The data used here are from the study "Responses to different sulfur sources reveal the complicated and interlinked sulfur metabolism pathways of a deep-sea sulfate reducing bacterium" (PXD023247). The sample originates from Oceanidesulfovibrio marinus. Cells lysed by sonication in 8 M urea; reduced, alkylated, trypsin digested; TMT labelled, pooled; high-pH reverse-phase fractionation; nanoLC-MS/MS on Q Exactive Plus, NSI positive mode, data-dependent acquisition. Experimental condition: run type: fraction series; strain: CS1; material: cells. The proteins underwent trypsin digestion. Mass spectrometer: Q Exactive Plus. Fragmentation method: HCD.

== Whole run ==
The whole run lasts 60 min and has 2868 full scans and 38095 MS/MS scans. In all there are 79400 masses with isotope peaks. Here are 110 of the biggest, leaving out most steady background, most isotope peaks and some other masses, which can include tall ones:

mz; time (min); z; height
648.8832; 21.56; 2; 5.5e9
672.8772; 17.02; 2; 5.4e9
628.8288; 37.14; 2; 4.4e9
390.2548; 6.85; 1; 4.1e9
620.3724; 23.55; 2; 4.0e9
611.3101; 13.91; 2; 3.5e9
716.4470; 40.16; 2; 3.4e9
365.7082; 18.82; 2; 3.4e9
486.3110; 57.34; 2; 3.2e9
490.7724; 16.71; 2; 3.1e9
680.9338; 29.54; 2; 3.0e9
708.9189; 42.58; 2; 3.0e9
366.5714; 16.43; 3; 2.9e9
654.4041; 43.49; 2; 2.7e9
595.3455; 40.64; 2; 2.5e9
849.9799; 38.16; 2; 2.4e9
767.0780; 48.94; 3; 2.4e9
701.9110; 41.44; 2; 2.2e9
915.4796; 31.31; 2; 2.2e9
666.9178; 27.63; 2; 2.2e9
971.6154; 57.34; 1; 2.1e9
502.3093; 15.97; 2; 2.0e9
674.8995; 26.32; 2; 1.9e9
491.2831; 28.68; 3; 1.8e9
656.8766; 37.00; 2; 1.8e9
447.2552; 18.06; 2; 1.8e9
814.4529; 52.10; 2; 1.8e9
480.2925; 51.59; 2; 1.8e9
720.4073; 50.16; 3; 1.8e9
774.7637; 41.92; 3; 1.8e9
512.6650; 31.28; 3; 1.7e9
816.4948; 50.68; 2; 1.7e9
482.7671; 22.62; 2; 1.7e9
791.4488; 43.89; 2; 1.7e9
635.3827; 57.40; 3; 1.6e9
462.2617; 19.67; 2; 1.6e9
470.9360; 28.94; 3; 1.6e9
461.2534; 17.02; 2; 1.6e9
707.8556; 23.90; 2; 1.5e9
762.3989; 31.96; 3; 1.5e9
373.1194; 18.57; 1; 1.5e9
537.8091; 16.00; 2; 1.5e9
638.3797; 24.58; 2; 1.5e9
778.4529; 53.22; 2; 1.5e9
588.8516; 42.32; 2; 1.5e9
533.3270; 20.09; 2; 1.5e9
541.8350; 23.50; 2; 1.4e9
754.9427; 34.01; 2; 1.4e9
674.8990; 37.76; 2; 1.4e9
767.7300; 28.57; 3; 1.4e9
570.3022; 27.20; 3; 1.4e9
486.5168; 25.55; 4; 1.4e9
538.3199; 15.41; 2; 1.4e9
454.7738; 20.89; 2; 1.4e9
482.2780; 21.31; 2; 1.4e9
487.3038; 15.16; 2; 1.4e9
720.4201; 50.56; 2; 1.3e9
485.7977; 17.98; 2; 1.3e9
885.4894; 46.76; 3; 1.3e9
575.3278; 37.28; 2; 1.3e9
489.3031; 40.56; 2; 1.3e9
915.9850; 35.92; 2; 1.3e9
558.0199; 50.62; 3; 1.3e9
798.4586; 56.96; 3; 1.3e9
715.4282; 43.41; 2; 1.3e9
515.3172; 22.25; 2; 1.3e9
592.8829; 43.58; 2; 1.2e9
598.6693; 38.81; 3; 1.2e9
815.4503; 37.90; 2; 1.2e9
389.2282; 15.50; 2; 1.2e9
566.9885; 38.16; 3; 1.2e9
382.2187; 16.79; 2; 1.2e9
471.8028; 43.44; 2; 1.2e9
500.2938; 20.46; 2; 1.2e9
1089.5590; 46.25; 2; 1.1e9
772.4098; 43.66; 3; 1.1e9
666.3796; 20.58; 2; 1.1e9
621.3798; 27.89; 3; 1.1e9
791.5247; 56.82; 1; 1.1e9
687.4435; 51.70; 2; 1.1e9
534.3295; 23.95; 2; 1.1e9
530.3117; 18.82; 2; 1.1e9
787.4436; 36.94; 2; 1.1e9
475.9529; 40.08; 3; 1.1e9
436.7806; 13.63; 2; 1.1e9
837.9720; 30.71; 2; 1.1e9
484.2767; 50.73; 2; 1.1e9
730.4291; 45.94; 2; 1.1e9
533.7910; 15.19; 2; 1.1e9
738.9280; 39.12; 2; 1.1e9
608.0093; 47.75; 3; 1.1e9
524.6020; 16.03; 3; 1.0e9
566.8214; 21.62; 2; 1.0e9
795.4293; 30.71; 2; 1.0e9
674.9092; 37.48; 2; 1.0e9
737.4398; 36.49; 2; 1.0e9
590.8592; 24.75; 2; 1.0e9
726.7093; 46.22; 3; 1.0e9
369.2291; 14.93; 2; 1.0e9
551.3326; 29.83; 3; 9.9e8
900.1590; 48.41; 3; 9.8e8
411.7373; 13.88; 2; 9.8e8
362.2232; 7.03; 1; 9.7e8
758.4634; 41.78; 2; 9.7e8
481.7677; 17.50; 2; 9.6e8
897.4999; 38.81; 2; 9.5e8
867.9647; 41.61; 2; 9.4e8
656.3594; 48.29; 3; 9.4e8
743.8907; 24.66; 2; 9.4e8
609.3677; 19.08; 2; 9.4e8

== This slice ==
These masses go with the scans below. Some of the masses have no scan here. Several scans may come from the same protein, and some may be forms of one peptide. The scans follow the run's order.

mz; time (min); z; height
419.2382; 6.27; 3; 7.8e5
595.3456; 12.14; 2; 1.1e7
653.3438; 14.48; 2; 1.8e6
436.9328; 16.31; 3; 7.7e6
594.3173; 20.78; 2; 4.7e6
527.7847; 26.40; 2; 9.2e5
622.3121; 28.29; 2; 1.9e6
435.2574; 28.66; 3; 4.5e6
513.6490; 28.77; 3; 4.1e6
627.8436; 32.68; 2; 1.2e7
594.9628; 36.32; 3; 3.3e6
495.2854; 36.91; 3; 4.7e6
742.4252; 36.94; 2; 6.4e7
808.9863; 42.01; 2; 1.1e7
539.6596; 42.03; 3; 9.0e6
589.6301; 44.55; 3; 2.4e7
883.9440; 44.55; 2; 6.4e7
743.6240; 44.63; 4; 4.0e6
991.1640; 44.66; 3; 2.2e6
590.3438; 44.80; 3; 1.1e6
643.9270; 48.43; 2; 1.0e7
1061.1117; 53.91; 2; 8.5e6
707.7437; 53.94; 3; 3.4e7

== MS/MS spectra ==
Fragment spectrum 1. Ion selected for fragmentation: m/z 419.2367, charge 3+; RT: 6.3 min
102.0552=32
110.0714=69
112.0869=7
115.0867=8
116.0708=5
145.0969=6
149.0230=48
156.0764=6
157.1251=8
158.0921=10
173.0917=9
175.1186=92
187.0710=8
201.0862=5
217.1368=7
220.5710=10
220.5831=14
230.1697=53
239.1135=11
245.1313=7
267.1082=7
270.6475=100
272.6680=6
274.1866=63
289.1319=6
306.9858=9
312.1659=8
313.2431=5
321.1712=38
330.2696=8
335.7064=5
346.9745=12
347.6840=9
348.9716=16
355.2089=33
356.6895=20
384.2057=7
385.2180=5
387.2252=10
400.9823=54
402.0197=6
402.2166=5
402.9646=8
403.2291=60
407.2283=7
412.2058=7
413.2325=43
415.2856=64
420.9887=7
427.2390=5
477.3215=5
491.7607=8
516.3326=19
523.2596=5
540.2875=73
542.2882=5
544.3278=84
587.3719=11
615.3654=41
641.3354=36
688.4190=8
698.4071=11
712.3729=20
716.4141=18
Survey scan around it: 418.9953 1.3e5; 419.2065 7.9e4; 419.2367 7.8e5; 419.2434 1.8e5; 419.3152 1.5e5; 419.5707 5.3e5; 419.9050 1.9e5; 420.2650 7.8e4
Ranked matches:
  K[+229.1629]GEATHEVR (prob. 90%)
Protein: histidine kinase (DQK91_09320, A0A6P1ZGG1)
Labelled peaks: y4^2 (270.6475), y1 (175.1186), b3 (544.3278), y4 (540.2875), Imm-H (110.0714), b2 (415.2856), y2 (274.1866), y3 (403.2291), intact tag (230.1697), prec-H2O^3 (413.2325), b4 (615.3654), y5^2 (321.1712), y5 (641.3354), Imm-E (102.0552), y6 (712.3729), y6^2 (356.6895), a3 (516.3326), b5 (716.4141), a4 (587.3719), int(TH) (239.1135), b5-H2O (698.4071), y1-NH3 (158.0921), y6-H2O^2 (347.6840), int(AT) (173.0917), b7^2 (491.7607), a5 (688.4190), int(GE) (187.0710), a1 (330.2696), y5-H2O^2 (312.1659), y7-H2O^2 (412.2058), Imm-R-NH3 (112.0869), int(HE) (267.1082), b3^2 (272.6680), int(AT-CO) (145.0969), b6^2 (427.2390), int(EA) (201.0862), y3-H2O (385.2180), y4-NH3 (523.2596)

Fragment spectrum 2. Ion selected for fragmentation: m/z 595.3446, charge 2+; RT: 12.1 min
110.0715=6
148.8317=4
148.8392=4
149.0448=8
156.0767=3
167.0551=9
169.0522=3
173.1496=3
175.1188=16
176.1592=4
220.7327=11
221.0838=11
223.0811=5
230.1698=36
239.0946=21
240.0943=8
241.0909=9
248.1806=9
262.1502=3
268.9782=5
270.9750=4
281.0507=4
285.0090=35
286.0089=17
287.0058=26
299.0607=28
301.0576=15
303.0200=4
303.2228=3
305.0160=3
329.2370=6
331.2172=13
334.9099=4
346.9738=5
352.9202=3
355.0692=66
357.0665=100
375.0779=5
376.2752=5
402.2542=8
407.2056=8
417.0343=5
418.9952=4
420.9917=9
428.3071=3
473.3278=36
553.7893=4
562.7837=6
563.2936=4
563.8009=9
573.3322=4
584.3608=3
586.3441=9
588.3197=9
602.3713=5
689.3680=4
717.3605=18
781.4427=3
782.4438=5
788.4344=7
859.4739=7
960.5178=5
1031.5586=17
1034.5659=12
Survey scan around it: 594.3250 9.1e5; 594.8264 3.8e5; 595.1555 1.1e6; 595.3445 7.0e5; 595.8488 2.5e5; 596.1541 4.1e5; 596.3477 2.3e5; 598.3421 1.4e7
Ranked matches:
  [+229.1629]-TAGEEPK[+229.1629] (prob. 98%)
Protein: Large ribosomal subunit protein bL17 (rplQ, A0ABX6NBQ7)
Labelled peaks: intact tag (230.1698), y2 (473.3278), b5 (717.3605), b1 (331.2172), b4 (588.3197), prec-H2O^2 (586.3441), b2 (402.2542), y5 (788.4344), y6 (859.4739), y1 (376.2752), y3 (602.3713), a5 (689.3680), a1 (303.2228), y3-H2O (584.3608)

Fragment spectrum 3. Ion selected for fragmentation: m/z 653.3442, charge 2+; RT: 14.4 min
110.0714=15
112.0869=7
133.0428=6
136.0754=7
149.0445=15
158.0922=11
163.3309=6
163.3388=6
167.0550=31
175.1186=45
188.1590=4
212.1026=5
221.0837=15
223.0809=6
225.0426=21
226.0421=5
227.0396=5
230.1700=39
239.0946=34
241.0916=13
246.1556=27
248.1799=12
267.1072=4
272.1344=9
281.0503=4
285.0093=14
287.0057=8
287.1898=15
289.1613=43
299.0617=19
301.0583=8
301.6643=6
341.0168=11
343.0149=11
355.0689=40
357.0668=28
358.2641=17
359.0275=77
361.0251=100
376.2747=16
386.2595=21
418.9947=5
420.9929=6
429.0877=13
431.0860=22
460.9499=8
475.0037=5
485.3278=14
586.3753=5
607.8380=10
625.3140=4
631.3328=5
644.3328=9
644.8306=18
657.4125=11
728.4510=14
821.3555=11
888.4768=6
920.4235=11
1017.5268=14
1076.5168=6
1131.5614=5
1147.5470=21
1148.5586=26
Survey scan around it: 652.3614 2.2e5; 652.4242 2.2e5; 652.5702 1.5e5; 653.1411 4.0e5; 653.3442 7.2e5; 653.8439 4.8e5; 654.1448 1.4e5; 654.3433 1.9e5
Ranked matches:
  [+229.1629]-GVVTAAC[+57.0215]ENR (prob. 99%)
Protein: Class II fructose-bisphosphate aldolase family protein (DQK91_18125, A0A6P1ZG87)
Labelled peaks: y1 (175.1186), y2 (289.1613), intact tag (230.1700), b2 (386.2595), prec-NH3^2 (644.8306), a2 (358.2641), b1 (287.1898), b6 (728.4510), b8 (1017.5268), b3 (485.3278), y1-NH3 (158.0922), y8 (920.4235), b5 (657.4125), y7 (821.3555), prec-H2O^2 (644.3328), y2-NH3 (272.1344), Imm-R-NH3 (112.0869), b7 (888.4768), Imm-C(cam) (133.0428), b4 (586.3753), b9 (1131.5614)

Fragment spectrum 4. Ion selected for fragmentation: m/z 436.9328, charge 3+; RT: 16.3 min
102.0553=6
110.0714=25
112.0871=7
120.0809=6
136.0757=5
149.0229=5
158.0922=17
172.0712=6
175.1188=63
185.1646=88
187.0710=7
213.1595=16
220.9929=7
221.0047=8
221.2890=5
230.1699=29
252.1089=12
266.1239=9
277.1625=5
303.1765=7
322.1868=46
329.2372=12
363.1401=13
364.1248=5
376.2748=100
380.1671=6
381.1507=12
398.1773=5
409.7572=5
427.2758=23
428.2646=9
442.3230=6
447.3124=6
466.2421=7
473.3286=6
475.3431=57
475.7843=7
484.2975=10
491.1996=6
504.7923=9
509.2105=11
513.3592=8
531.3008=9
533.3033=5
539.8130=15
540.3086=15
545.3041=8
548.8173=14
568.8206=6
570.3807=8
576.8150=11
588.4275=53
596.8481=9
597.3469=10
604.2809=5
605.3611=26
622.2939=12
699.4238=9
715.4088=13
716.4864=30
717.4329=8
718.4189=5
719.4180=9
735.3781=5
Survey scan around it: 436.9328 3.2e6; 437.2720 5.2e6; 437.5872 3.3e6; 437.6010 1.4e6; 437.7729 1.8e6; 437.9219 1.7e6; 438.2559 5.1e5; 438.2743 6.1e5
Ranked matches:
  VLENHQLVK[+229.1629] (prob. 99%)
Protein: Large ribosomal subunit protein bL17 (rplQ, A0ABX6NBQ7)
Labelled peaks: y1 (376.2748), a2 (185.1646), y2 (475.3431), y3 (588.4275), y4 (716.4864), intact tag (230.1699), y8^2 (605.3611), Imm-H (110.0714), y5^2 (427.2758), b2 (213.1595), y7-NH3^2 (540.3086), y7-H2O^2 (539.8130), y7^2 (548.8173), int(ENH-H2O) (363.1401), int(ENH) (381.1507), int(NH) (252.1089), int(ENHQ) (509.2105), y8-NH3^2 iso1 (597.3469), y6^2 (484.2975), y8-NH3^2 (596.8481), int(HQ) (266.1239), y6-NH3^2 (475.7843), Imm-E (102.0553), int(NHQ) (380.1671)

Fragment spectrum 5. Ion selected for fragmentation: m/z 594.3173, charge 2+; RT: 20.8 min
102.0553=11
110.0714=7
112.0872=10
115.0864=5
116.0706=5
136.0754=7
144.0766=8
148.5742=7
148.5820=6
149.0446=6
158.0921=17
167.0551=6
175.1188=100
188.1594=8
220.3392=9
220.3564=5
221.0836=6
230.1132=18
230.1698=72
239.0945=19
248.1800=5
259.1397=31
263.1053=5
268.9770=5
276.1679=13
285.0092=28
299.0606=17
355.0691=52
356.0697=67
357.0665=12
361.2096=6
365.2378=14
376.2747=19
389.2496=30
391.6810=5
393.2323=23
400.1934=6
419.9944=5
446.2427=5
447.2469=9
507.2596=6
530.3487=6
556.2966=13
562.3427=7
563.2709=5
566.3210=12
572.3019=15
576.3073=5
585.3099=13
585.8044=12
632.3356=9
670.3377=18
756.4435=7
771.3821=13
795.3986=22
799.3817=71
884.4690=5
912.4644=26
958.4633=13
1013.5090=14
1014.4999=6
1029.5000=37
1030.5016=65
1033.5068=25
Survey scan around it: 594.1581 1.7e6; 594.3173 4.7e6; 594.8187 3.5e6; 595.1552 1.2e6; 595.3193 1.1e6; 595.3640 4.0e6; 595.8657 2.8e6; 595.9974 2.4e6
Ranked matches:
  [+229.1629]-YYNEITR (prob. 99%)
Protein: Uncharacterized protein (DQK91_03085, A0A6P1ZJE1)
Labelled peaks: y1 (175.1188), intact tag (230.1698), b4 (799.3817), y2-NH3 (259.1397), y3 (389.2496), b5 (912.4644), b1 (393.2323), y6 (795.3986), b3 (670.3377), y1-NH3 (158.0921), a1 (365.2378), b6 (1013.5090), y2 (276.1679), b2 (556.2966), a4 (771.3821), prec-H2O^2 (585.3099), prec-NH3^2 (585.8044), Imm-E (102.0553), Imm-R-NH3 (112.0872), y5 (632.3356), Imm-Y (136.0754), a5 (884.4690)

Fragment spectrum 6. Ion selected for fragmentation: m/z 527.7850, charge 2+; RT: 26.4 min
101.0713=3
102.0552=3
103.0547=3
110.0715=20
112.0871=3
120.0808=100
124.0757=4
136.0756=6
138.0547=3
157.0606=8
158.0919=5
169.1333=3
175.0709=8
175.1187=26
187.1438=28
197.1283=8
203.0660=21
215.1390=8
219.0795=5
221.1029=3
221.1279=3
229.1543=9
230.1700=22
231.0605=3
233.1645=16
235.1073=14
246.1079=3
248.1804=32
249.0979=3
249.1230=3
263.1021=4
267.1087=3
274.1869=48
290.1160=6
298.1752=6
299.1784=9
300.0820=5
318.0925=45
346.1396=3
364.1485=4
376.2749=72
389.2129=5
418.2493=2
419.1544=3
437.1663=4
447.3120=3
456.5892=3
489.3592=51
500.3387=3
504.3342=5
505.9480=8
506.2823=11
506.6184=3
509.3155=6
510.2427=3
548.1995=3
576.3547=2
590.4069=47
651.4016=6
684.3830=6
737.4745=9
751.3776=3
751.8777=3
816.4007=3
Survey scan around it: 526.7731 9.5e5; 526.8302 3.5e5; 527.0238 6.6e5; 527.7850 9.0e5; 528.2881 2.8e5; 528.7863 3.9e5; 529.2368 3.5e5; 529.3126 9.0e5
Ranked matches:
  SDDFTLK[+229.1629] (prob. 95%)
Protein: histidine kinase (DQK91_09320, A0A6P1ZGG1)
Labelled peaks: Imm-F (120.0808), y1 (376.2749), y2 (489.3592), y3 (590.4069), b3 (318.0925), int(TL-CO) (187.1438), intact tag (230.1700), b2 (203.0660), int(DF-CO) (235.1073), y4 (737.4745), int(TL) (215.1390), int(TL-H2O) (197.1283), a2 (175.0709), b3-H2O (300.0820), int(DF) (263.1021), int(DFT) (364.1485), int(DFT-H2O) (346.1396), int(FT) (249.1230), b5-H2O (548.1995), int(FT-CO) (221.1279), int(DD) (231.0605)

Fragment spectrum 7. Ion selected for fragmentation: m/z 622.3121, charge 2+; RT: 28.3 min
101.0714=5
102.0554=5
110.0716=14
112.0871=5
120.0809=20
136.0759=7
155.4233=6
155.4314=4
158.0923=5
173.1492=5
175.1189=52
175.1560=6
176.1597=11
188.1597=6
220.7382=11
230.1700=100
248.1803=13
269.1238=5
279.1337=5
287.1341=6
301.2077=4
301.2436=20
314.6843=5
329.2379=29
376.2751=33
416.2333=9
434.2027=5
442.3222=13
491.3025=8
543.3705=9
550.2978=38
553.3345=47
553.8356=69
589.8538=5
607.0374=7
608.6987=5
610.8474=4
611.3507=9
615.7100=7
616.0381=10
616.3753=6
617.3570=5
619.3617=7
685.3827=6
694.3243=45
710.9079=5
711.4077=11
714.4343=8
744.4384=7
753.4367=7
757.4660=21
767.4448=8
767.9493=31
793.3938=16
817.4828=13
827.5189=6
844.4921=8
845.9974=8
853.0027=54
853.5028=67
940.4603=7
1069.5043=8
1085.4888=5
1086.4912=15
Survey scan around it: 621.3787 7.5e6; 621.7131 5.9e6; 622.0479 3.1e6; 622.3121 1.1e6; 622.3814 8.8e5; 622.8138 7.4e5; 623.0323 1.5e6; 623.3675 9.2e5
Ranked matches:
  [+229.1629]-GEYDVFER (prob. 99%)
Protein: Nickel ABC transporter, nickel/metallophore periplasmic binding protein (nikA, A0ABX6NJP1)
Labelled peaks: intact tag (230.1700), y1 (175.1189), b4 (694.3243), y4 (550.2978), Imm-F (120.0809), b5 (793.3938), b2 (416.2333), b7 (1069.5043), b6 (940.4603), Imm-Y (136.0759), y2-NH3 (287.1341), Imm-E (102.0554), y1-NH3 (158.0923), Imm-R-NH3 (112.0871), y3-NH3 (434.2027)

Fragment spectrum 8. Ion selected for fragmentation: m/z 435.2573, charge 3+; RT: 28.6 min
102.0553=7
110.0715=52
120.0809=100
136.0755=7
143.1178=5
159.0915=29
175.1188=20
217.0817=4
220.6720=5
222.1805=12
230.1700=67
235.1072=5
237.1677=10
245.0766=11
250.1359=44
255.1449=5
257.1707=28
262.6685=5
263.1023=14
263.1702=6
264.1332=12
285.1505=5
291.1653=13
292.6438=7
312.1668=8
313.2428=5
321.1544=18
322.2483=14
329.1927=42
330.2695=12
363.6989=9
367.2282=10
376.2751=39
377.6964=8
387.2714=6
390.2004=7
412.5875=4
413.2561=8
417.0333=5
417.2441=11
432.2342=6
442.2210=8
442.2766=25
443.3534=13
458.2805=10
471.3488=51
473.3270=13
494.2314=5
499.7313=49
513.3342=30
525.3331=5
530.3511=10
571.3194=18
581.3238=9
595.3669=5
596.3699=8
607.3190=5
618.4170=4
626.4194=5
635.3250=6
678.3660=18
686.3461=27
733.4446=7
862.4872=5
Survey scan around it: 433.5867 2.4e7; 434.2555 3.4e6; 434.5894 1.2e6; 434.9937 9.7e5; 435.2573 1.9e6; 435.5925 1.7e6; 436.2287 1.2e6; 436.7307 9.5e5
Ranked matches:
  K[+229.1629]LFDEIGPR (prob. 90%)
Protein: Large ribosomal subunit protein bL17 (rplQ, A0ABX6NBQ7)
Labelled peaks: Imm-F (120.0809), intact tag (230.1700), b2 (471.3488), y3 (329.1927), y6 (686.3461), y4 (442.2766), y1 (175.1188), y5 (571.3194), a2 (443.3534), a1 (330.2695), b4^2 (367.2282), y3-NH3 (312.1668), Imm-E (102.0553), b4 (733.4446), b5 (862.4872), y2-NH3 (255.1449), b3 (618.4170)

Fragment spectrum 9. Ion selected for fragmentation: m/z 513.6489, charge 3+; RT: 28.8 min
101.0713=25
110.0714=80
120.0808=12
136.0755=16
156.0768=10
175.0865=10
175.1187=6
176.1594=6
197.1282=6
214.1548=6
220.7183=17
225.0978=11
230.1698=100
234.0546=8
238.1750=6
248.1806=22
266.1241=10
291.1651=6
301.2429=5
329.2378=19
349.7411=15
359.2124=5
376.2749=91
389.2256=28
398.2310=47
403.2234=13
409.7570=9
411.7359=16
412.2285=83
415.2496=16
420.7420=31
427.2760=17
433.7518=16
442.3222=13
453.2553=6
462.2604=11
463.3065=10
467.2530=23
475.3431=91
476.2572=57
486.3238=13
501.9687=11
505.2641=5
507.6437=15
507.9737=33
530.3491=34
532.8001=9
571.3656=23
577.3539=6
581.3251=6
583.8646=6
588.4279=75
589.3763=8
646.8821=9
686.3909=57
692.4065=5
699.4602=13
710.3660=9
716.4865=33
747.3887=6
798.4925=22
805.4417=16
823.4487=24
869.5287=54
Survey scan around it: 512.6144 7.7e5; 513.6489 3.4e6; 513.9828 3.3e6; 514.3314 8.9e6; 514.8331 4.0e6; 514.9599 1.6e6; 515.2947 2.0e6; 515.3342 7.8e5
Compared with scan 4, this peptide measures about 230.15 Da heavier. Shared peaks include that scan's y1, y2, y3, y4 and y5^2.
Ranked matches:
  [+229.1629]-VLEN[+0.9840]HQLVK[+229.1629] (prob. 99%)
Protein: Large ribosomal subunit protein bL17 (rplQ, A0ABX6NBQ7)
Labelled peaks: intact tag (230.1698), y1 (376.2749), y2 (475.3431), b5^2 (412.2285), Imm-H (110.0714), y3 (588.4279), b4 (686.3909), b6^2 (476.2572), y4 (716.4865), prec-NH3^3 (507.9737), Imm-Q (101.0713), b5 (823.4487), b6-H2O^2 (467.2530), b3 (571.3656), b1 (329.2378), y5^2 (427.2760), b5-H2O (805.4417), prec-H2O^3 (507.6437), y4-NH3 (699.4602), b5-H2O^2 (403.2234), b2 (442.3222), int(HQ) (266.1241), b7^2 (532.8001), y2^2 (238.1750), a1 (301.2429)

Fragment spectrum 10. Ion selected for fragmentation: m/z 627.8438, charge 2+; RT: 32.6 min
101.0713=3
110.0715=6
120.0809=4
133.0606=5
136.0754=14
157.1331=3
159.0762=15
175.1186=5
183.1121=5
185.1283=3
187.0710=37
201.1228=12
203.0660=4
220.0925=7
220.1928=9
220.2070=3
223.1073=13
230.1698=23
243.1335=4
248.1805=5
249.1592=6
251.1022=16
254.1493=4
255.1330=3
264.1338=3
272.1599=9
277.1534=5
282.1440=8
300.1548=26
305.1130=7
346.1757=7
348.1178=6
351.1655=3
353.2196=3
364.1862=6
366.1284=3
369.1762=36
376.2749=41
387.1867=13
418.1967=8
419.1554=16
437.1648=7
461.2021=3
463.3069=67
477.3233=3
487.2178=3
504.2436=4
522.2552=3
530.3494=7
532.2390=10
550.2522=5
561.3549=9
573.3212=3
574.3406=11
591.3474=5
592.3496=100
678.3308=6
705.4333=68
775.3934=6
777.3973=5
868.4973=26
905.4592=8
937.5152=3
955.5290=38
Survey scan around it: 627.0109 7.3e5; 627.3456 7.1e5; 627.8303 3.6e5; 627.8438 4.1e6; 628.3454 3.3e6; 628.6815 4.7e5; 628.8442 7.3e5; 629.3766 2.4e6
Ranked matches:
  DAISYIESK[+229.1629] (prob. 99%)
Protein: Acyl carrier protein (acpP, A0A6P1ZI38)
Labelled peaks: y3 (592.3496), y4 (705.4333), y2 (463.3069), y1 (376.2749), y6 (955.5290), b2 (187.0710), b4-H2O (369.1762), y5 (868.4973), b3 (300.1548), intact tag (230.1698), int(SY) (251.1022), a2 (159.0762), Imm-Y (136.0754), int(SY-CO) (223.1073), b4 (387.1867), int(IS) (201.1228), y3-H2O (574.3406), b5-H2O (532.2390), a3 (272.1599), b3-H2O (282.1440), int(ISY-H2O) (346.1757), int(YI-CO) (249.1592), int(ISY) (364.1862), b5 (550.2522), int(YI) (277.1534), int(IS-H2O) (183.1121), int(IE) (243.1335), int(AI) (185.1283), a5 (522.2552), y6-H2O (937.5152), y4^2 (353.2196), int(AI-CO) (157.1331)

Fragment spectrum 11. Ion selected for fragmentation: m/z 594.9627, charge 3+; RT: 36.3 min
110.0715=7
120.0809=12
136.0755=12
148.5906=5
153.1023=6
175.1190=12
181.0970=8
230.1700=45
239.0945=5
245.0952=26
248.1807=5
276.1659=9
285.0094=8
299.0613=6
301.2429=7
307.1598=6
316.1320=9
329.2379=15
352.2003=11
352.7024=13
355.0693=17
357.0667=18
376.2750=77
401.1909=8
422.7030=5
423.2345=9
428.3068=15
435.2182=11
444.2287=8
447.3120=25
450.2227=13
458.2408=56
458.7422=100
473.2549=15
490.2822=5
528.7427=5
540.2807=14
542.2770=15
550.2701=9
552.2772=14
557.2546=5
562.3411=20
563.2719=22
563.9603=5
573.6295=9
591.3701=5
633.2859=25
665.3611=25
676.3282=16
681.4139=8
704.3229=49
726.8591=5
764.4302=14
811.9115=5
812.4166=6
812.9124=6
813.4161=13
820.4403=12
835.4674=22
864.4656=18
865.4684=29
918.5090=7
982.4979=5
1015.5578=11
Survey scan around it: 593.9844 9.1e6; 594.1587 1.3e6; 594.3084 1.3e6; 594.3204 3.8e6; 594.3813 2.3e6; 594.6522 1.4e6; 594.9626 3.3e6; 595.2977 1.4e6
Ranked matches:
  [+229.1629]-AGDC[+57.0215]APM[+15.9949]AVIEFTR (prob. 99%)
Protein: Large ribosomal subunit protein bL17 (rplQ, A0ABX6NBQ7)
Labelled peaks: b5 (704.3229), intact tag (230.1700), b4 (633.2859), y5 (665.3611), y7 (835.4674), a5 (676.3282), b3 (473.2549), y4 (552.2772), y6 (764.4302), y9^2 (540.2807), y1 (175.1190), Imm-F (120.0809), y9-CH4SO (1015.5578), y2 (276.1659), prec-CH4SO^3 (573.6295), y3 (423.2345), int(APM[+15.9949]) (316.1320), y8-CH4SO (918.5090), y8 (982.4979)

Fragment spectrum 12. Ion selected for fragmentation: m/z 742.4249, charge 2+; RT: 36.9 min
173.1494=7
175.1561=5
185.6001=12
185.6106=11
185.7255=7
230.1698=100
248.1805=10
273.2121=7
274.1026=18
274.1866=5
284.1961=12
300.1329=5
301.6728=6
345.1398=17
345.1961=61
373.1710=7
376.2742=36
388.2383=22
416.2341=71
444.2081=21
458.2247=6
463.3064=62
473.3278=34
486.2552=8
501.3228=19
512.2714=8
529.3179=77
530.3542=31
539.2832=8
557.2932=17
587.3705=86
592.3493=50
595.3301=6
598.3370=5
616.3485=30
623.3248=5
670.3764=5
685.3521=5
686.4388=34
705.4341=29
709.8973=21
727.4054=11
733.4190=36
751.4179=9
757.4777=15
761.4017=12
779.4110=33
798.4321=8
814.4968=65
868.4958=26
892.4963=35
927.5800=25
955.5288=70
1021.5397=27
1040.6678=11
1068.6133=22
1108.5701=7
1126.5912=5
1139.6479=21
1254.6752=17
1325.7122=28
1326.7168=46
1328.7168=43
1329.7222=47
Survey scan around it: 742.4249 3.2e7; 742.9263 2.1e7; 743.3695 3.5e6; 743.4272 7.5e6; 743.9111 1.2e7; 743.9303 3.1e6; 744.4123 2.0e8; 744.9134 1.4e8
Compared with scan 10, the neutral mass is about 229.16 Da heavier. Recurring here: that scan's y1, y2, y3, y4, y5 and y6. Moved by the same mass: scan 10's b2 to 416.2341, b3 to 529.3179, b4 to 616.3485, b5 to 779.4110.
Ranked matches:
  [+229.1629]-DAISYIESK[+229.1629] (prob. 99%)
Protein: Acyl carrier protein (acpP, A0A6P1ZI38)
Labelled peaks: intact tag (230.1698), b3 (529.3179), b2 (416.2341), y6 (955.5288), y2 (463.3064), b1 (345.1961), y3 (592.3493), y1 (376.2742), prec-H2O^2 (733.4190), b6 (892.4963), b5 (779.4110), b4 (616.3485), y4 (705.4341), b7 (1021.5397), y5 (868.4958), a2 (388.2383), y7 (1068.6133), y8 (1139.6479), a3 (501.3228), b5-H2O (761.4017), a5 (751.4179), b8 (1108.5701), b4-H2O (598.3370)

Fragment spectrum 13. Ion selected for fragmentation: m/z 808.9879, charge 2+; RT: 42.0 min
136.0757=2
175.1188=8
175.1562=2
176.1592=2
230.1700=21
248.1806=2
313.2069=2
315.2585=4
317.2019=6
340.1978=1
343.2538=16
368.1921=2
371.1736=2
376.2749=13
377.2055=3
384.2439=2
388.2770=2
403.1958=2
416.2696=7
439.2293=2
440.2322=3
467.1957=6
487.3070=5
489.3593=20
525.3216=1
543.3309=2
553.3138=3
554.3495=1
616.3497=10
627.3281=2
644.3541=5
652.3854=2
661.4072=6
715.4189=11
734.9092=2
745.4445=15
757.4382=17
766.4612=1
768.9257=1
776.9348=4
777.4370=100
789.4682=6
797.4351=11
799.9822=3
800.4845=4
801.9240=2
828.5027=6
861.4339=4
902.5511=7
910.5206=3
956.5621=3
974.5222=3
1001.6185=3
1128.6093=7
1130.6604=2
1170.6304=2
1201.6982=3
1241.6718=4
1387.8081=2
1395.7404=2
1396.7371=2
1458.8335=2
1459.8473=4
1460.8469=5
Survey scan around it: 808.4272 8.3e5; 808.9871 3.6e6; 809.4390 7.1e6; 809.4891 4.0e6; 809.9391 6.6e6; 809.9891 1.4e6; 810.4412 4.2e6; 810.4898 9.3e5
Ranked matches:
  [+229.1629]-SVAEVIQGDLK[+229.1629] (prob. 99%)
Protein: Nickel ABC transporter, nickel/metallophore periplasmic binding protein (nikA, A0ABX6NJP1)
Labelled peaks: intact tag (230.1700), y2 (489.3593), y1 (376.2749), b5 (715.4189), b4 (616.3497), b9 (1128.6093), y6 (902.5511), b2 (416.2696), y5 (789.4682), b1 (317.2019), y4 (661.4072), b6 (828.5027), b3 (487.3070), prec-H2O^2 iso1 (800.4845), b7 (956.5621), y7 (1001.6185), prec-H2O^2 (799.9822), y9 (1201.6982), y8 (1130.6604), a2 (388.2770)

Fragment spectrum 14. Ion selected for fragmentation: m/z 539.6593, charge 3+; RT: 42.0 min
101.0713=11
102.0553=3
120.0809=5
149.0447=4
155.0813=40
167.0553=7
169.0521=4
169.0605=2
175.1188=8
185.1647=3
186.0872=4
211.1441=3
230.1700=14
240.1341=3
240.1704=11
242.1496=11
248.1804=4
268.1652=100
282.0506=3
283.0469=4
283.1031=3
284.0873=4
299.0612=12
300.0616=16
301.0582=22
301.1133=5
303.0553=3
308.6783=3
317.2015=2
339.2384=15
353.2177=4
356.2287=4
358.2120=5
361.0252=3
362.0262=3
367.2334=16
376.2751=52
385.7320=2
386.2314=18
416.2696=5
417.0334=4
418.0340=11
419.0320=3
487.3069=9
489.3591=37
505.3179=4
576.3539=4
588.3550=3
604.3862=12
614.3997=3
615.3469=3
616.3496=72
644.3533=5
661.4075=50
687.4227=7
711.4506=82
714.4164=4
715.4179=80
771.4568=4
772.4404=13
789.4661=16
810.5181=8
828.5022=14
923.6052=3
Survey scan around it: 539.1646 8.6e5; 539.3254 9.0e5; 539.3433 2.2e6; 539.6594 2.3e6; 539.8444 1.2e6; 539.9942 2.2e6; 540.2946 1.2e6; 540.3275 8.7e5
The same neutral mass as scan 13, in a different charge state and at about the same time. Recurring here: scan 13's b3, b4, b5, b6, y1, y2, y4 and y5.
Ranked matches:
  [+229.1629]-SVAEVIQGDLK[+229.1629] (prob. 99%)
Protein: Nickel ABC transporter, nickel/metallophore periplasmic binding protein (nikA, A0ABX6NJP1)
Labelled peaks: b5 (715.4179), b4 (616.3496), y1 (376.2751), y4 (661.4075), y2 (489.3591), y5-H2O^2 (386.2314), y5 (789.4661), b6 (828.5022), intact tag (230.1700), y5-NH3 (772.4404), y3 (604.3862), int(IQ) (242.1496), Imm-Q (101.0713), b3 (487.3069), a5 (687.4227), b2 (416.2696), int(QGD) (301.1133), int(QG) (186.0872), y5-H2O (771.4568), Imm-E (102.0553), a4 (588.3550), b1 (317.2015)

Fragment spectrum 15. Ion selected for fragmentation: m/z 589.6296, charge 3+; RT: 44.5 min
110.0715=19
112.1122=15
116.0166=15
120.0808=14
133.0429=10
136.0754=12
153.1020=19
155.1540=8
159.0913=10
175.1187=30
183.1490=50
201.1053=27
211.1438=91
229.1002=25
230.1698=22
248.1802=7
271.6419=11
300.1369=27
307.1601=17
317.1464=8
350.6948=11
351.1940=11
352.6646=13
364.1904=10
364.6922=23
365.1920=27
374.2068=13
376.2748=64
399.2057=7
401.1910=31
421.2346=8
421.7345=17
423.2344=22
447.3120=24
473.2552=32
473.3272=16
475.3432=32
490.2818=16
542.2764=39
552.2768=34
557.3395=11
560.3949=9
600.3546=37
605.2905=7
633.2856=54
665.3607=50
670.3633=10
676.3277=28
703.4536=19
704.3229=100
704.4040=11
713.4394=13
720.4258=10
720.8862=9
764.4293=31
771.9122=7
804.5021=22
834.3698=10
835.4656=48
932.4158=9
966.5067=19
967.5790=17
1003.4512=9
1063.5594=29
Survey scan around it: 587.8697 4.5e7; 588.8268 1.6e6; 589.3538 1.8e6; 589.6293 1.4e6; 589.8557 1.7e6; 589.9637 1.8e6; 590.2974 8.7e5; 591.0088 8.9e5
Compared with scan 11, this peptide measures about 16.00 Da lighter. Recurring here: scan 11's b4, b5, y1, y3, y4, y5, y6 and y7. Shifted by that mass: that scan's y8 to 966.5067.
Ranked matches:
  [+229.1629]-AGDC[+57.0215]APMAVIEFTR (prob. 99%)
Protein: Large ribosomal subunit protein bL17 (rplQ, A0ABX6NBQ7)
Labelled peaks: b5 (704.3229), b4 (633.2856), y5 (665.3607), y7 (835.4656), y4 (552.2768), b3 (473.2552), y6 (764.4293), y1 (175.1187), y9 (1063.5594), a5 (676.3277), int(APM) (300.1369), y3 (423.2344), intact tag (230.1698), y8 (966.5067), Imm-F (120.0808), y6-NH3^2 (374.2068), Imm-C(cam) (133.0429), b8 (1003.4512), b7 (932.4158), a4 (605.2905), int(PMAV) (399.2057)

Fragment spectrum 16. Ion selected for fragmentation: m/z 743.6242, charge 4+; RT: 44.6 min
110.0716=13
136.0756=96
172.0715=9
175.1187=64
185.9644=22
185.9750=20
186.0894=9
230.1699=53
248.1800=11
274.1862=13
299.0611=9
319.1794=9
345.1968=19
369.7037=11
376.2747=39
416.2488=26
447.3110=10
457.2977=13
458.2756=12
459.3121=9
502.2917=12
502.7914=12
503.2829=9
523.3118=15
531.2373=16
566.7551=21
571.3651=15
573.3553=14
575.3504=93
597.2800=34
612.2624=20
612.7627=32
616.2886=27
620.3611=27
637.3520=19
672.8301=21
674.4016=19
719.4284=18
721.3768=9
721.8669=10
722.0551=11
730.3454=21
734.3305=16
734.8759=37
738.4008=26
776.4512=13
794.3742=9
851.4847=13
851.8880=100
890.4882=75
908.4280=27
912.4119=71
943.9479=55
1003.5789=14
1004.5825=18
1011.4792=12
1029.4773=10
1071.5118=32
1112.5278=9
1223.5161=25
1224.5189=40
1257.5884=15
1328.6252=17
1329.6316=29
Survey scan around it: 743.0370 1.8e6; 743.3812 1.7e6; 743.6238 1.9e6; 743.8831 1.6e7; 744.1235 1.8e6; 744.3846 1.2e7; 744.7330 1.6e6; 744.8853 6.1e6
Ranked matches:
  [+229.1629]-ANC[+57.0215]GEYHAVIDQDLAYALTNM[+15.9949]K[+229.1629] (prob. 99%)
Protein: Uncharacterized protein (DQK91_03085, A0A6P1ZJE1)
Labelled peaks: b13^2 (851.8880), Imm-Y (136.0756), b15^2 (943.9479), intact tag (230.1699), y1 (376.2747), b9^2 (616.2886), b14^2 (908.4280), y4 (738.4008), b11^2 (730.3454), b10^2 (672.8301), b8^2 (566.7551), y3 (637.3520), y4-CH4SO (674.4016), b7^2 (531.2373), y2 (523.3118), y3-CH4SO (573.3553), Imm-H (110.0716), y5 (851.4847), y4^2 (369.7037), y3^2 (319.1794), b12^2 (794.3742), y2-CH4SO (459.3121), y4-NH3 (721.3768)

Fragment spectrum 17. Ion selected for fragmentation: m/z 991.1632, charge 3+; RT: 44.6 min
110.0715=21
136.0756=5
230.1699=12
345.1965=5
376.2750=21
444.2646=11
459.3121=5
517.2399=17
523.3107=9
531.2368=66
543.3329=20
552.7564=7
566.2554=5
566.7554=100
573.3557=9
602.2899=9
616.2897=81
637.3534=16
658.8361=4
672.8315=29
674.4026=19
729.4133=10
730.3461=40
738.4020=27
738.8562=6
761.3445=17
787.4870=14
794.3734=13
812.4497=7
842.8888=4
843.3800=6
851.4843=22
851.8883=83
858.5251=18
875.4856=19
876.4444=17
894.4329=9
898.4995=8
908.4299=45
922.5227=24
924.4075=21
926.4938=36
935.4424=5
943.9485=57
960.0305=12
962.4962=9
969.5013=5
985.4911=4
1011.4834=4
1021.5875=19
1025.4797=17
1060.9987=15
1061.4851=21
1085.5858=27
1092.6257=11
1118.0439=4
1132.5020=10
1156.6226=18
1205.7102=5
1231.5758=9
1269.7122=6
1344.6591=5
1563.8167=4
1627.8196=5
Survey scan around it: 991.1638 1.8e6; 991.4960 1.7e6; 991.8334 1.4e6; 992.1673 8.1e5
The same neutral mass as scan 16, at another charge and at about the same time. Shared peaks include scan 16's b13^2, b14^2, b15^2, y1, y2, y3, y4 and y5.
Ranked matches:
  [+229.1629]-ANC[+57.0215]GEYHAVIDQDLAYALTNM[+15.9949]K[+229.1629] (prob. 99%)
Protein: Uncharacterized protein (DQK91_03085, A0A6P1ZJE1)
Labelled peaks: b8^2 (566.7554), b13^2 (851.8883), b9^2 (616.2897), b7^2 (531.2368), b15^2 (943.9485), b14^2 (908.4299), b11^2 (730.3461), b10^2 (672.8315), y4 (738.4020), y7 (1085.5858), y6 (922.5227), y5 (851.4843), y1 (376.2750), b6 (924.4075), Imm-H (110.0715), y4-CH4SO (674.4026), y7-CH4SO (1021.5875), y8 (1156.6226), y6-CH4SO (858.5251), b5 (761.3445), b16^2 (1025.4797), y3 (637.3534), b17^2 (1060.9987), y5-CH4SO (787.4870), b12^2 (794.3734), intact tag (230.1699), y8-CH4SO (1092.6257), b8 (1132.5020), b9 (1231.5758), y3-CH4SO (573.3557), y2 (523.3107), y9 (1269.7122), b13-NH3^2 (843.3800), y2-CH4SO (459.3121), Imm-Y (136.0756), y12 (1627.8196), b15-NH3^2 (935.4424), y9-CH4SO (1205.7102), b10 (1344.6591), y12-CH4SO (1563.8167), prec-NH3^3 (985.4911), b13-H2O^2 (842.8888)

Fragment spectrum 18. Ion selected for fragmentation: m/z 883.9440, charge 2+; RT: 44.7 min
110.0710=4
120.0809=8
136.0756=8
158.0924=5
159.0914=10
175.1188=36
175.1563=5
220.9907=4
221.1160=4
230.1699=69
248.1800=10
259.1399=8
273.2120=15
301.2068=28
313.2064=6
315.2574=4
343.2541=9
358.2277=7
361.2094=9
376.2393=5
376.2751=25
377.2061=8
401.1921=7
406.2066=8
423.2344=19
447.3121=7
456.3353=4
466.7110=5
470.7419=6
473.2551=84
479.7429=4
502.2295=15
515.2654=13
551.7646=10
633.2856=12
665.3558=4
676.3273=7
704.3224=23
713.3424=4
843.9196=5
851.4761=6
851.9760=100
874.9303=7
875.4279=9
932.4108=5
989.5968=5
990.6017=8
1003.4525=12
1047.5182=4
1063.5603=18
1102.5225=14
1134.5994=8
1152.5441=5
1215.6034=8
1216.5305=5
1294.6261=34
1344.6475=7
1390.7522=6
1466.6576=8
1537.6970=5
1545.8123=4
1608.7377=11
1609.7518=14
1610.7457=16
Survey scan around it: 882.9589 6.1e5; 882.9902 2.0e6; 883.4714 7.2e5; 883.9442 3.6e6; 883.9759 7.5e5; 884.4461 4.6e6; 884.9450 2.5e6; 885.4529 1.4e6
The same neutral mass as scan 15, in a different charge state and at about the same time. The peaks in common include that scan's b4, b5, b7, b8, y1, y3, y5 and y9.
Ranked matches:
  [+229.1629]-AGDC[+57.0215]APMAVIEFTR (prob. 99%)
Protein: Large ribosomal subunit protein bL17 (rplQ, A0ABX6NBQ7)
Labelled peaks: b3 (473.2551), intact tag (230.1699), y1 (175.1188), y11 (1294.6261), b1 (301.2068), b5 (704.3224), y3 (423.2344), y9 (1063.5603), a1 (273.2120), b9 (1102.5225), b4 (633.2856), b8 (1003.4525), prec-NH3^2 (875.4279), y2-NH3 (259.1399), Imm-F (120.0809), b10 (1215.6034), y3-NH3 (406.2066), y10 (1134.5994), b11 (1344.6475), a5 (676.3273), prec-H2O^2 (874.9303), b2 (358.2277), y1-NH3 (158.0924), b7 (932.4108), y5 (665.3558)

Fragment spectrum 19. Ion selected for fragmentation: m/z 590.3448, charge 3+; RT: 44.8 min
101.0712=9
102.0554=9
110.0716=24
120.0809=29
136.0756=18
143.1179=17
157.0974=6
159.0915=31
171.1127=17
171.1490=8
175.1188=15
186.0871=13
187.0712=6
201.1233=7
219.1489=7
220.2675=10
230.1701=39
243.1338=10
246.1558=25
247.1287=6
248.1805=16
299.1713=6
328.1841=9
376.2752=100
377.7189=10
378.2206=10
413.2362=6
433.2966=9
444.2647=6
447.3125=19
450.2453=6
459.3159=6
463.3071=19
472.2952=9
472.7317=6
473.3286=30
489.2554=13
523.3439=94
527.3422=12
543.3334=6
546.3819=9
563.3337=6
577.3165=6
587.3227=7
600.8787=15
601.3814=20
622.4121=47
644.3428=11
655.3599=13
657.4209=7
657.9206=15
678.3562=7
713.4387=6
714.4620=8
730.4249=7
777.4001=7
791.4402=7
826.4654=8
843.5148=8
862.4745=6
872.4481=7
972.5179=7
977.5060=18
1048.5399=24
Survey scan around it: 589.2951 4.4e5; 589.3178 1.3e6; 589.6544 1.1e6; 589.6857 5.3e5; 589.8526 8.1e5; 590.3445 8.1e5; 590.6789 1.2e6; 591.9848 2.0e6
Ranked matches:
  VAAAHLDLADAVVFK[+229.1629] (prob. 99%)
Protein: Glycosyltransferase family 4 protein (E8L03_13000, A0ABX6NGP7)
Labelled peaks: y1 (376.2752), y2 (523.3439), y3 (622.4121), intact tag (230.1701), Imm-F (120.0809), b11 (1048.5399), Imm-H (110.0716), b10 (977.5060), b2 (171.1127), a2 (143.1179), b10^2 (489.2554), y14-H2O^2 (826.4654), b7 (678.3562), b8 (791.4402), b9 (862.4745), int(AD) (187.0712), b5 (450.2453), int(LDLA) (413.2362), b6 (563.3337)

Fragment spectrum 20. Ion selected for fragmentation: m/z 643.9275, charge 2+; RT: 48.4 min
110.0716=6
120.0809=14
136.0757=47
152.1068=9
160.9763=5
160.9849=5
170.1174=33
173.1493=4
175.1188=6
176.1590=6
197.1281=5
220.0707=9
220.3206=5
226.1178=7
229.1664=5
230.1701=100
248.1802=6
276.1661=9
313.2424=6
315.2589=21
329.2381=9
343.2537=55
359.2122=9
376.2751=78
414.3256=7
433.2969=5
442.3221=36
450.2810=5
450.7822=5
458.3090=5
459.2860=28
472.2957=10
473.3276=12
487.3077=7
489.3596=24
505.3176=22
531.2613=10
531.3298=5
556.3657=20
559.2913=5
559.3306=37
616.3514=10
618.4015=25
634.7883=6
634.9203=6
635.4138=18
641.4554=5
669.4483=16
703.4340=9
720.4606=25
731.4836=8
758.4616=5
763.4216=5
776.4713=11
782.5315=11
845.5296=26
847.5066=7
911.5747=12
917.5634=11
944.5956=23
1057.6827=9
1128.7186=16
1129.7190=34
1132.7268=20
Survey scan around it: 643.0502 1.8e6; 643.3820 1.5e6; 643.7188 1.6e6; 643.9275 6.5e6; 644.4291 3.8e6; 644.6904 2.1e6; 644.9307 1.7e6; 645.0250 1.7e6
Ranked matches:
  [+229.1629]-LVNLLEK[+229.1629] (prob. 99%)
Protein: Putative glutamine transport system permease protein GlnP (DQK91_17575, A0A6P1ZCD7)
Labelled peaks: intact tag (230.1701), y1 (376.2751), b1 (343.2537), b2 (442.3221), y5 (845.5296), y3 (618.4015), y6 (944.5956), y2 (505.3176), a1 (315.2589), b3 (556.3657), prec-NH3^2 (635.4138), b4 (669.4483), b6 (911.5747), b5 (782.5315), y4 (731.4836), a2 (414.3256), y2-H2O (487.3077), prec-H2O^2 (634.9203), a4 (641.4554)

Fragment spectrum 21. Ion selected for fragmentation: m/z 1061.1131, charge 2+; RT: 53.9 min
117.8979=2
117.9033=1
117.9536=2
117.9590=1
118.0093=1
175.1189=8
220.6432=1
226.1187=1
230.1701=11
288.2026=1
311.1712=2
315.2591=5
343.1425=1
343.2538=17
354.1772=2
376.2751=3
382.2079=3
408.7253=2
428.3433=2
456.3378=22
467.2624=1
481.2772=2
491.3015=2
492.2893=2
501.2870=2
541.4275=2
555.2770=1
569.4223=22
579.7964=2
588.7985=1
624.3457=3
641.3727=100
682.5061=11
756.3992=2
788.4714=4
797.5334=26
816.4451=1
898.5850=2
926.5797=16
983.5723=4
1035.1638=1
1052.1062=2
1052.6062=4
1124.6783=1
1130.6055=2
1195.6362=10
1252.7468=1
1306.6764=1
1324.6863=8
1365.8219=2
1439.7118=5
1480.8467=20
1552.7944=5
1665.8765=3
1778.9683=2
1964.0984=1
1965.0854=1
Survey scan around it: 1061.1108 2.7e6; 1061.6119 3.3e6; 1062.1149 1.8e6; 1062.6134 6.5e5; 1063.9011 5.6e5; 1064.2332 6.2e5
Ranked matches:
  [+229.1629]-LLILDEPTAGLDPQQIR (prob. 99%)
Protein: ABC transporter ATP-binding protein (E8L03_16250, A0ABX6NIG4)
Labelled peaks: y5 (641.3727), b5 (797.5334), b2 (456.3378), b3 (569.4223), b12 (1480.8467), b1 (343.2538), b6 (926.5797), intact tag (230.1701), b4 (682.5061), y11 (1195.6362), y12 (1324.6863), y1 (175.1189), y14 (1552.7944), a1 (315.2591), y13 (1439.7118), prec-H2O^2 iso1 (1052.6062), y5-NH3 (624.3457), y15 (1665.8765), a3 (541.4275), int(PQQ) (354.1772), y16 (1778.9683), a6 (898.5850), prec-H2O^2 (1052.1062), a2 (428.3433), b11 (1365.8219), y6 (756.3992), int(PTAGLD) (555.2770), int(PQ) (226.1187), y12-H2O (1306.6764), int(PQQI) (467.2624), b8 (1124.6783), y2 (288.2026)

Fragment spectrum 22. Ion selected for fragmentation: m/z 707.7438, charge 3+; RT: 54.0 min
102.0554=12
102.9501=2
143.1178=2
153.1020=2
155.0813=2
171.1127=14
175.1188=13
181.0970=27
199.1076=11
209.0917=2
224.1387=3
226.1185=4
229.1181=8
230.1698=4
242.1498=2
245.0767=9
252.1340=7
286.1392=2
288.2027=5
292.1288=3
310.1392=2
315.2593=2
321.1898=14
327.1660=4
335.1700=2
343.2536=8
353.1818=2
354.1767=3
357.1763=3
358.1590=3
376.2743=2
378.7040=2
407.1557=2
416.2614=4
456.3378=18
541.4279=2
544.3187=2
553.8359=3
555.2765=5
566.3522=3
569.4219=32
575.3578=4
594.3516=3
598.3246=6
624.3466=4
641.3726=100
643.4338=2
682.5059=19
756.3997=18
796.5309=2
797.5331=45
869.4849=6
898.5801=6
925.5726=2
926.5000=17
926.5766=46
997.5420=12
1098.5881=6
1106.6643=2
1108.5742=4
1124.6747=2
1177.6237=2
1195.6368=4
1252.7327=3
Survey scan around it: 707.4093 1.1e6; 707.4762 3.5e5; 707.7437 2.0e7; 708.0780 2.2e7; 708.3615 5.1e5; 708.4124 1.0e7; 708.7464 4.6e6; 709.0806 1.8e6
The same neutral mass as scan 21, in a different charge state and at about the same time. Recurring here: that scan's b5, b6, b8, y1, y2, y5, y6 and y11.
Ranked matches:
  [+229.1629]-LLILDEPTAGLDPQQIR (prob. 99%)
Protein: ABC transporter ATP-binding protein (E8L03_16250, A0ABX6NIG4)
Labelled peaks: y5 (641.3726), b6 (926.5766), b5 (797.5331), b3 (569.4219), int(PT-H2O) (181.0970), b4 (682.5059), y6 (756.3997), b2 (456.3378), y8 (926.5000), int(GL) (171.1127), y5^2 (321.1898), y1 (175.1188), Imm-E (102.0554), y9 (997.5420), int(PT) (199.1076), int(DE) (245.0767), int(LD) (229.1181), b1 (343.2536), y7 (869.4849), a6 (898.5801), y11^2 (598.3246), y10 (1098.5881), y2 (288.2027), int(PTAGLD) (555.2765), y11 (1195.6368), int(PTAG) (327.1660), int(PQ) (226.1185), y5-NH3 (624.3466), intact tag (230.1698), y3 (416.2614), int(AGLD) (357.1763), int(PQQ) (354.1767), b10 (1252.7327), int(LDE) (358.1590), int(GL-CO) (143.1178), int(QI) (242.1498), y4 (544.3187), y11-H2O (1177.6237), b8-H2O (1106.6643), int(GLD) (286.1392), y6^2 (378.7040), b8 (1124.6747), a1 (315.2593), a3 (541.4279)

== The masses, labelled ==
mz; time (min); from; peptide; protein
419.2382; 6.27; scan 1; K[+229.1629]GEATHEVR; histidine kinase (A0A6P1ZGG1)
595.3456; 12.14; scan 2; [+229.1629]-TAGEEPK[+229.1629]; rplQ
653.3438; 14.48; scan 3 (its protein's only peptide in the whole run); [+229.1629]-GVVTAAC[+57.0215]ENR; Class II fructose-bisphosphate aldolase family protein (A0A6P1ZG87) (rests on one peptide)
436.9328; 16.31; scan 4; VLENHQLVK[+229.1629]; rplQ
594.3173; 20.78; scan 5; [+229.1629]-YYNEITR; Uncharacterized protein (A0A6P1ZJE1)
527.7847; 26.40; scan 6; SDDFTLK[+229.1629]; histidine kinase (A0A6P1ZGG1)
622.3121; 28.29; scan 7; [+229.1629]-GEYDVFER; nikA
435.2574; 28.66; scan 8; K[+229.1629]LFDEIGPR; rplQ
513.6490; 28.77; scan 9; [+229.1629]-VLEN[+0.9840]HQLVK[+229.1629]; rplQ
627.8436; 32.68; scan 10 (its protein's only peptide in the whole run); DAISYIESK[+229.1629]; acpP (rests on one peptide)
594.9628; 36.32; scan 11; [+229.1629]-AGDC[+57.0215]APM[+15.9949]AVIEFTR; rplQ
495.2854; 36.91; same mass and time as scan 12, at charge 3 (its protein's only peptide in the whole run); [+229.1629]-DAISYIESK[+229.1629]; acpP (rests on one peptide)
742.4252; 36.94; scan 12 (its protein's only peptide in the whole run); [+229.1629]-DAISYIESK[+229.1629]; acpP (rests on one peptide)
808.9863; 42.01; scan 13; [+229.1629]-SVAEVIQGDLK[+229.1629]; nikA
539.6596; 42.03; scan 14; [+229.1629]-SVAEVIQGDLK[+229.1629]; nikA
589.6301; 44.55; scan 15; [+229.1629]-AGDC[+57.0215]APMAVIEFTR; rplQ
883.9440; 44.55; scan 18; [+229.1629]-AGDC[+57.0215]APMAVIEFTR; rplQ
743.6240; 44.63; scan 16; [+229.1629]-ANC[+57.0215]GEYHAVIDQDLAYALTNM[+15.9949]K[+229.1629]; Uncharacterized protein (A0A6P1ZJE1)
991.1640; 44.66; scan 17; [+229.1629]-ANC[+57.0215]GEYHAVIDQDLAYALTNM[+15.9949]K[+229.1629]; Uncharacterized protein (A0A6P1ZJE1)
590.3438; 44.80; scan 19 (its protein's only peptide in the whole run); VAAAHLDLADAVVFK[+229.1629]; Glycosyltransferase family 4 protein (A0ABX6NGP7) (rests on one peptide)
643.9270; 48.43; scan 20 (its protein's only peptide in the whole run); [+229.1629]-LVNLLEK[+229.1629]; Putative glutamine transport system permease protein GlnP (A0A6P1ZCD7) (rests on one peptide)
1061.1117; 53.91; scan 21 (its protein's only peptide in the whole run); [+229.1629]-LLILDEPTAGLDPQQIR; ABC transporter ATP-binding protein (A0ABX6NIG4) (rests on one peptide)
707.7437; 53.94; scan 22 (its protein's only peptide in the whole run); [+229.1629]-LLILDEPTAGLDPQQIR; ABC transporter ATP-binding protein (A0ABX6NIG4) (rests on one peptide)

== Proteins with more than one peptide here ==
- Scans 1 and 6: 2 peptides of histidine kinase (DQK91_09320, A0A6P1ZGG1). These scans cover residues 23-29 and 121-129 of its 394 residues.
- Scans 2, 4, 8, 9, 11, 15 and 18: 4 peptides of Large ribosomal subunit protein bL17 (rplQ, A0ABX6NBQ7). These scans cover residues 69-86 and 105-125 of its 196 residues.
- Scans 5, 16 and 17: 2 peptides of Uncharacterized protein (DQK91_03085, A0A6P1ZJE1). These scans cover residues 101-122 and 128-134 of its 159 residues.
- Scans 7, 13 and 14: 2 peptides of Nickel ABC transporter, nickel/metallophore periplasmic binding protein (nikA, A0ABX6NJP1). These scans cover residues 212-219 and 398-408 of its 543 residues.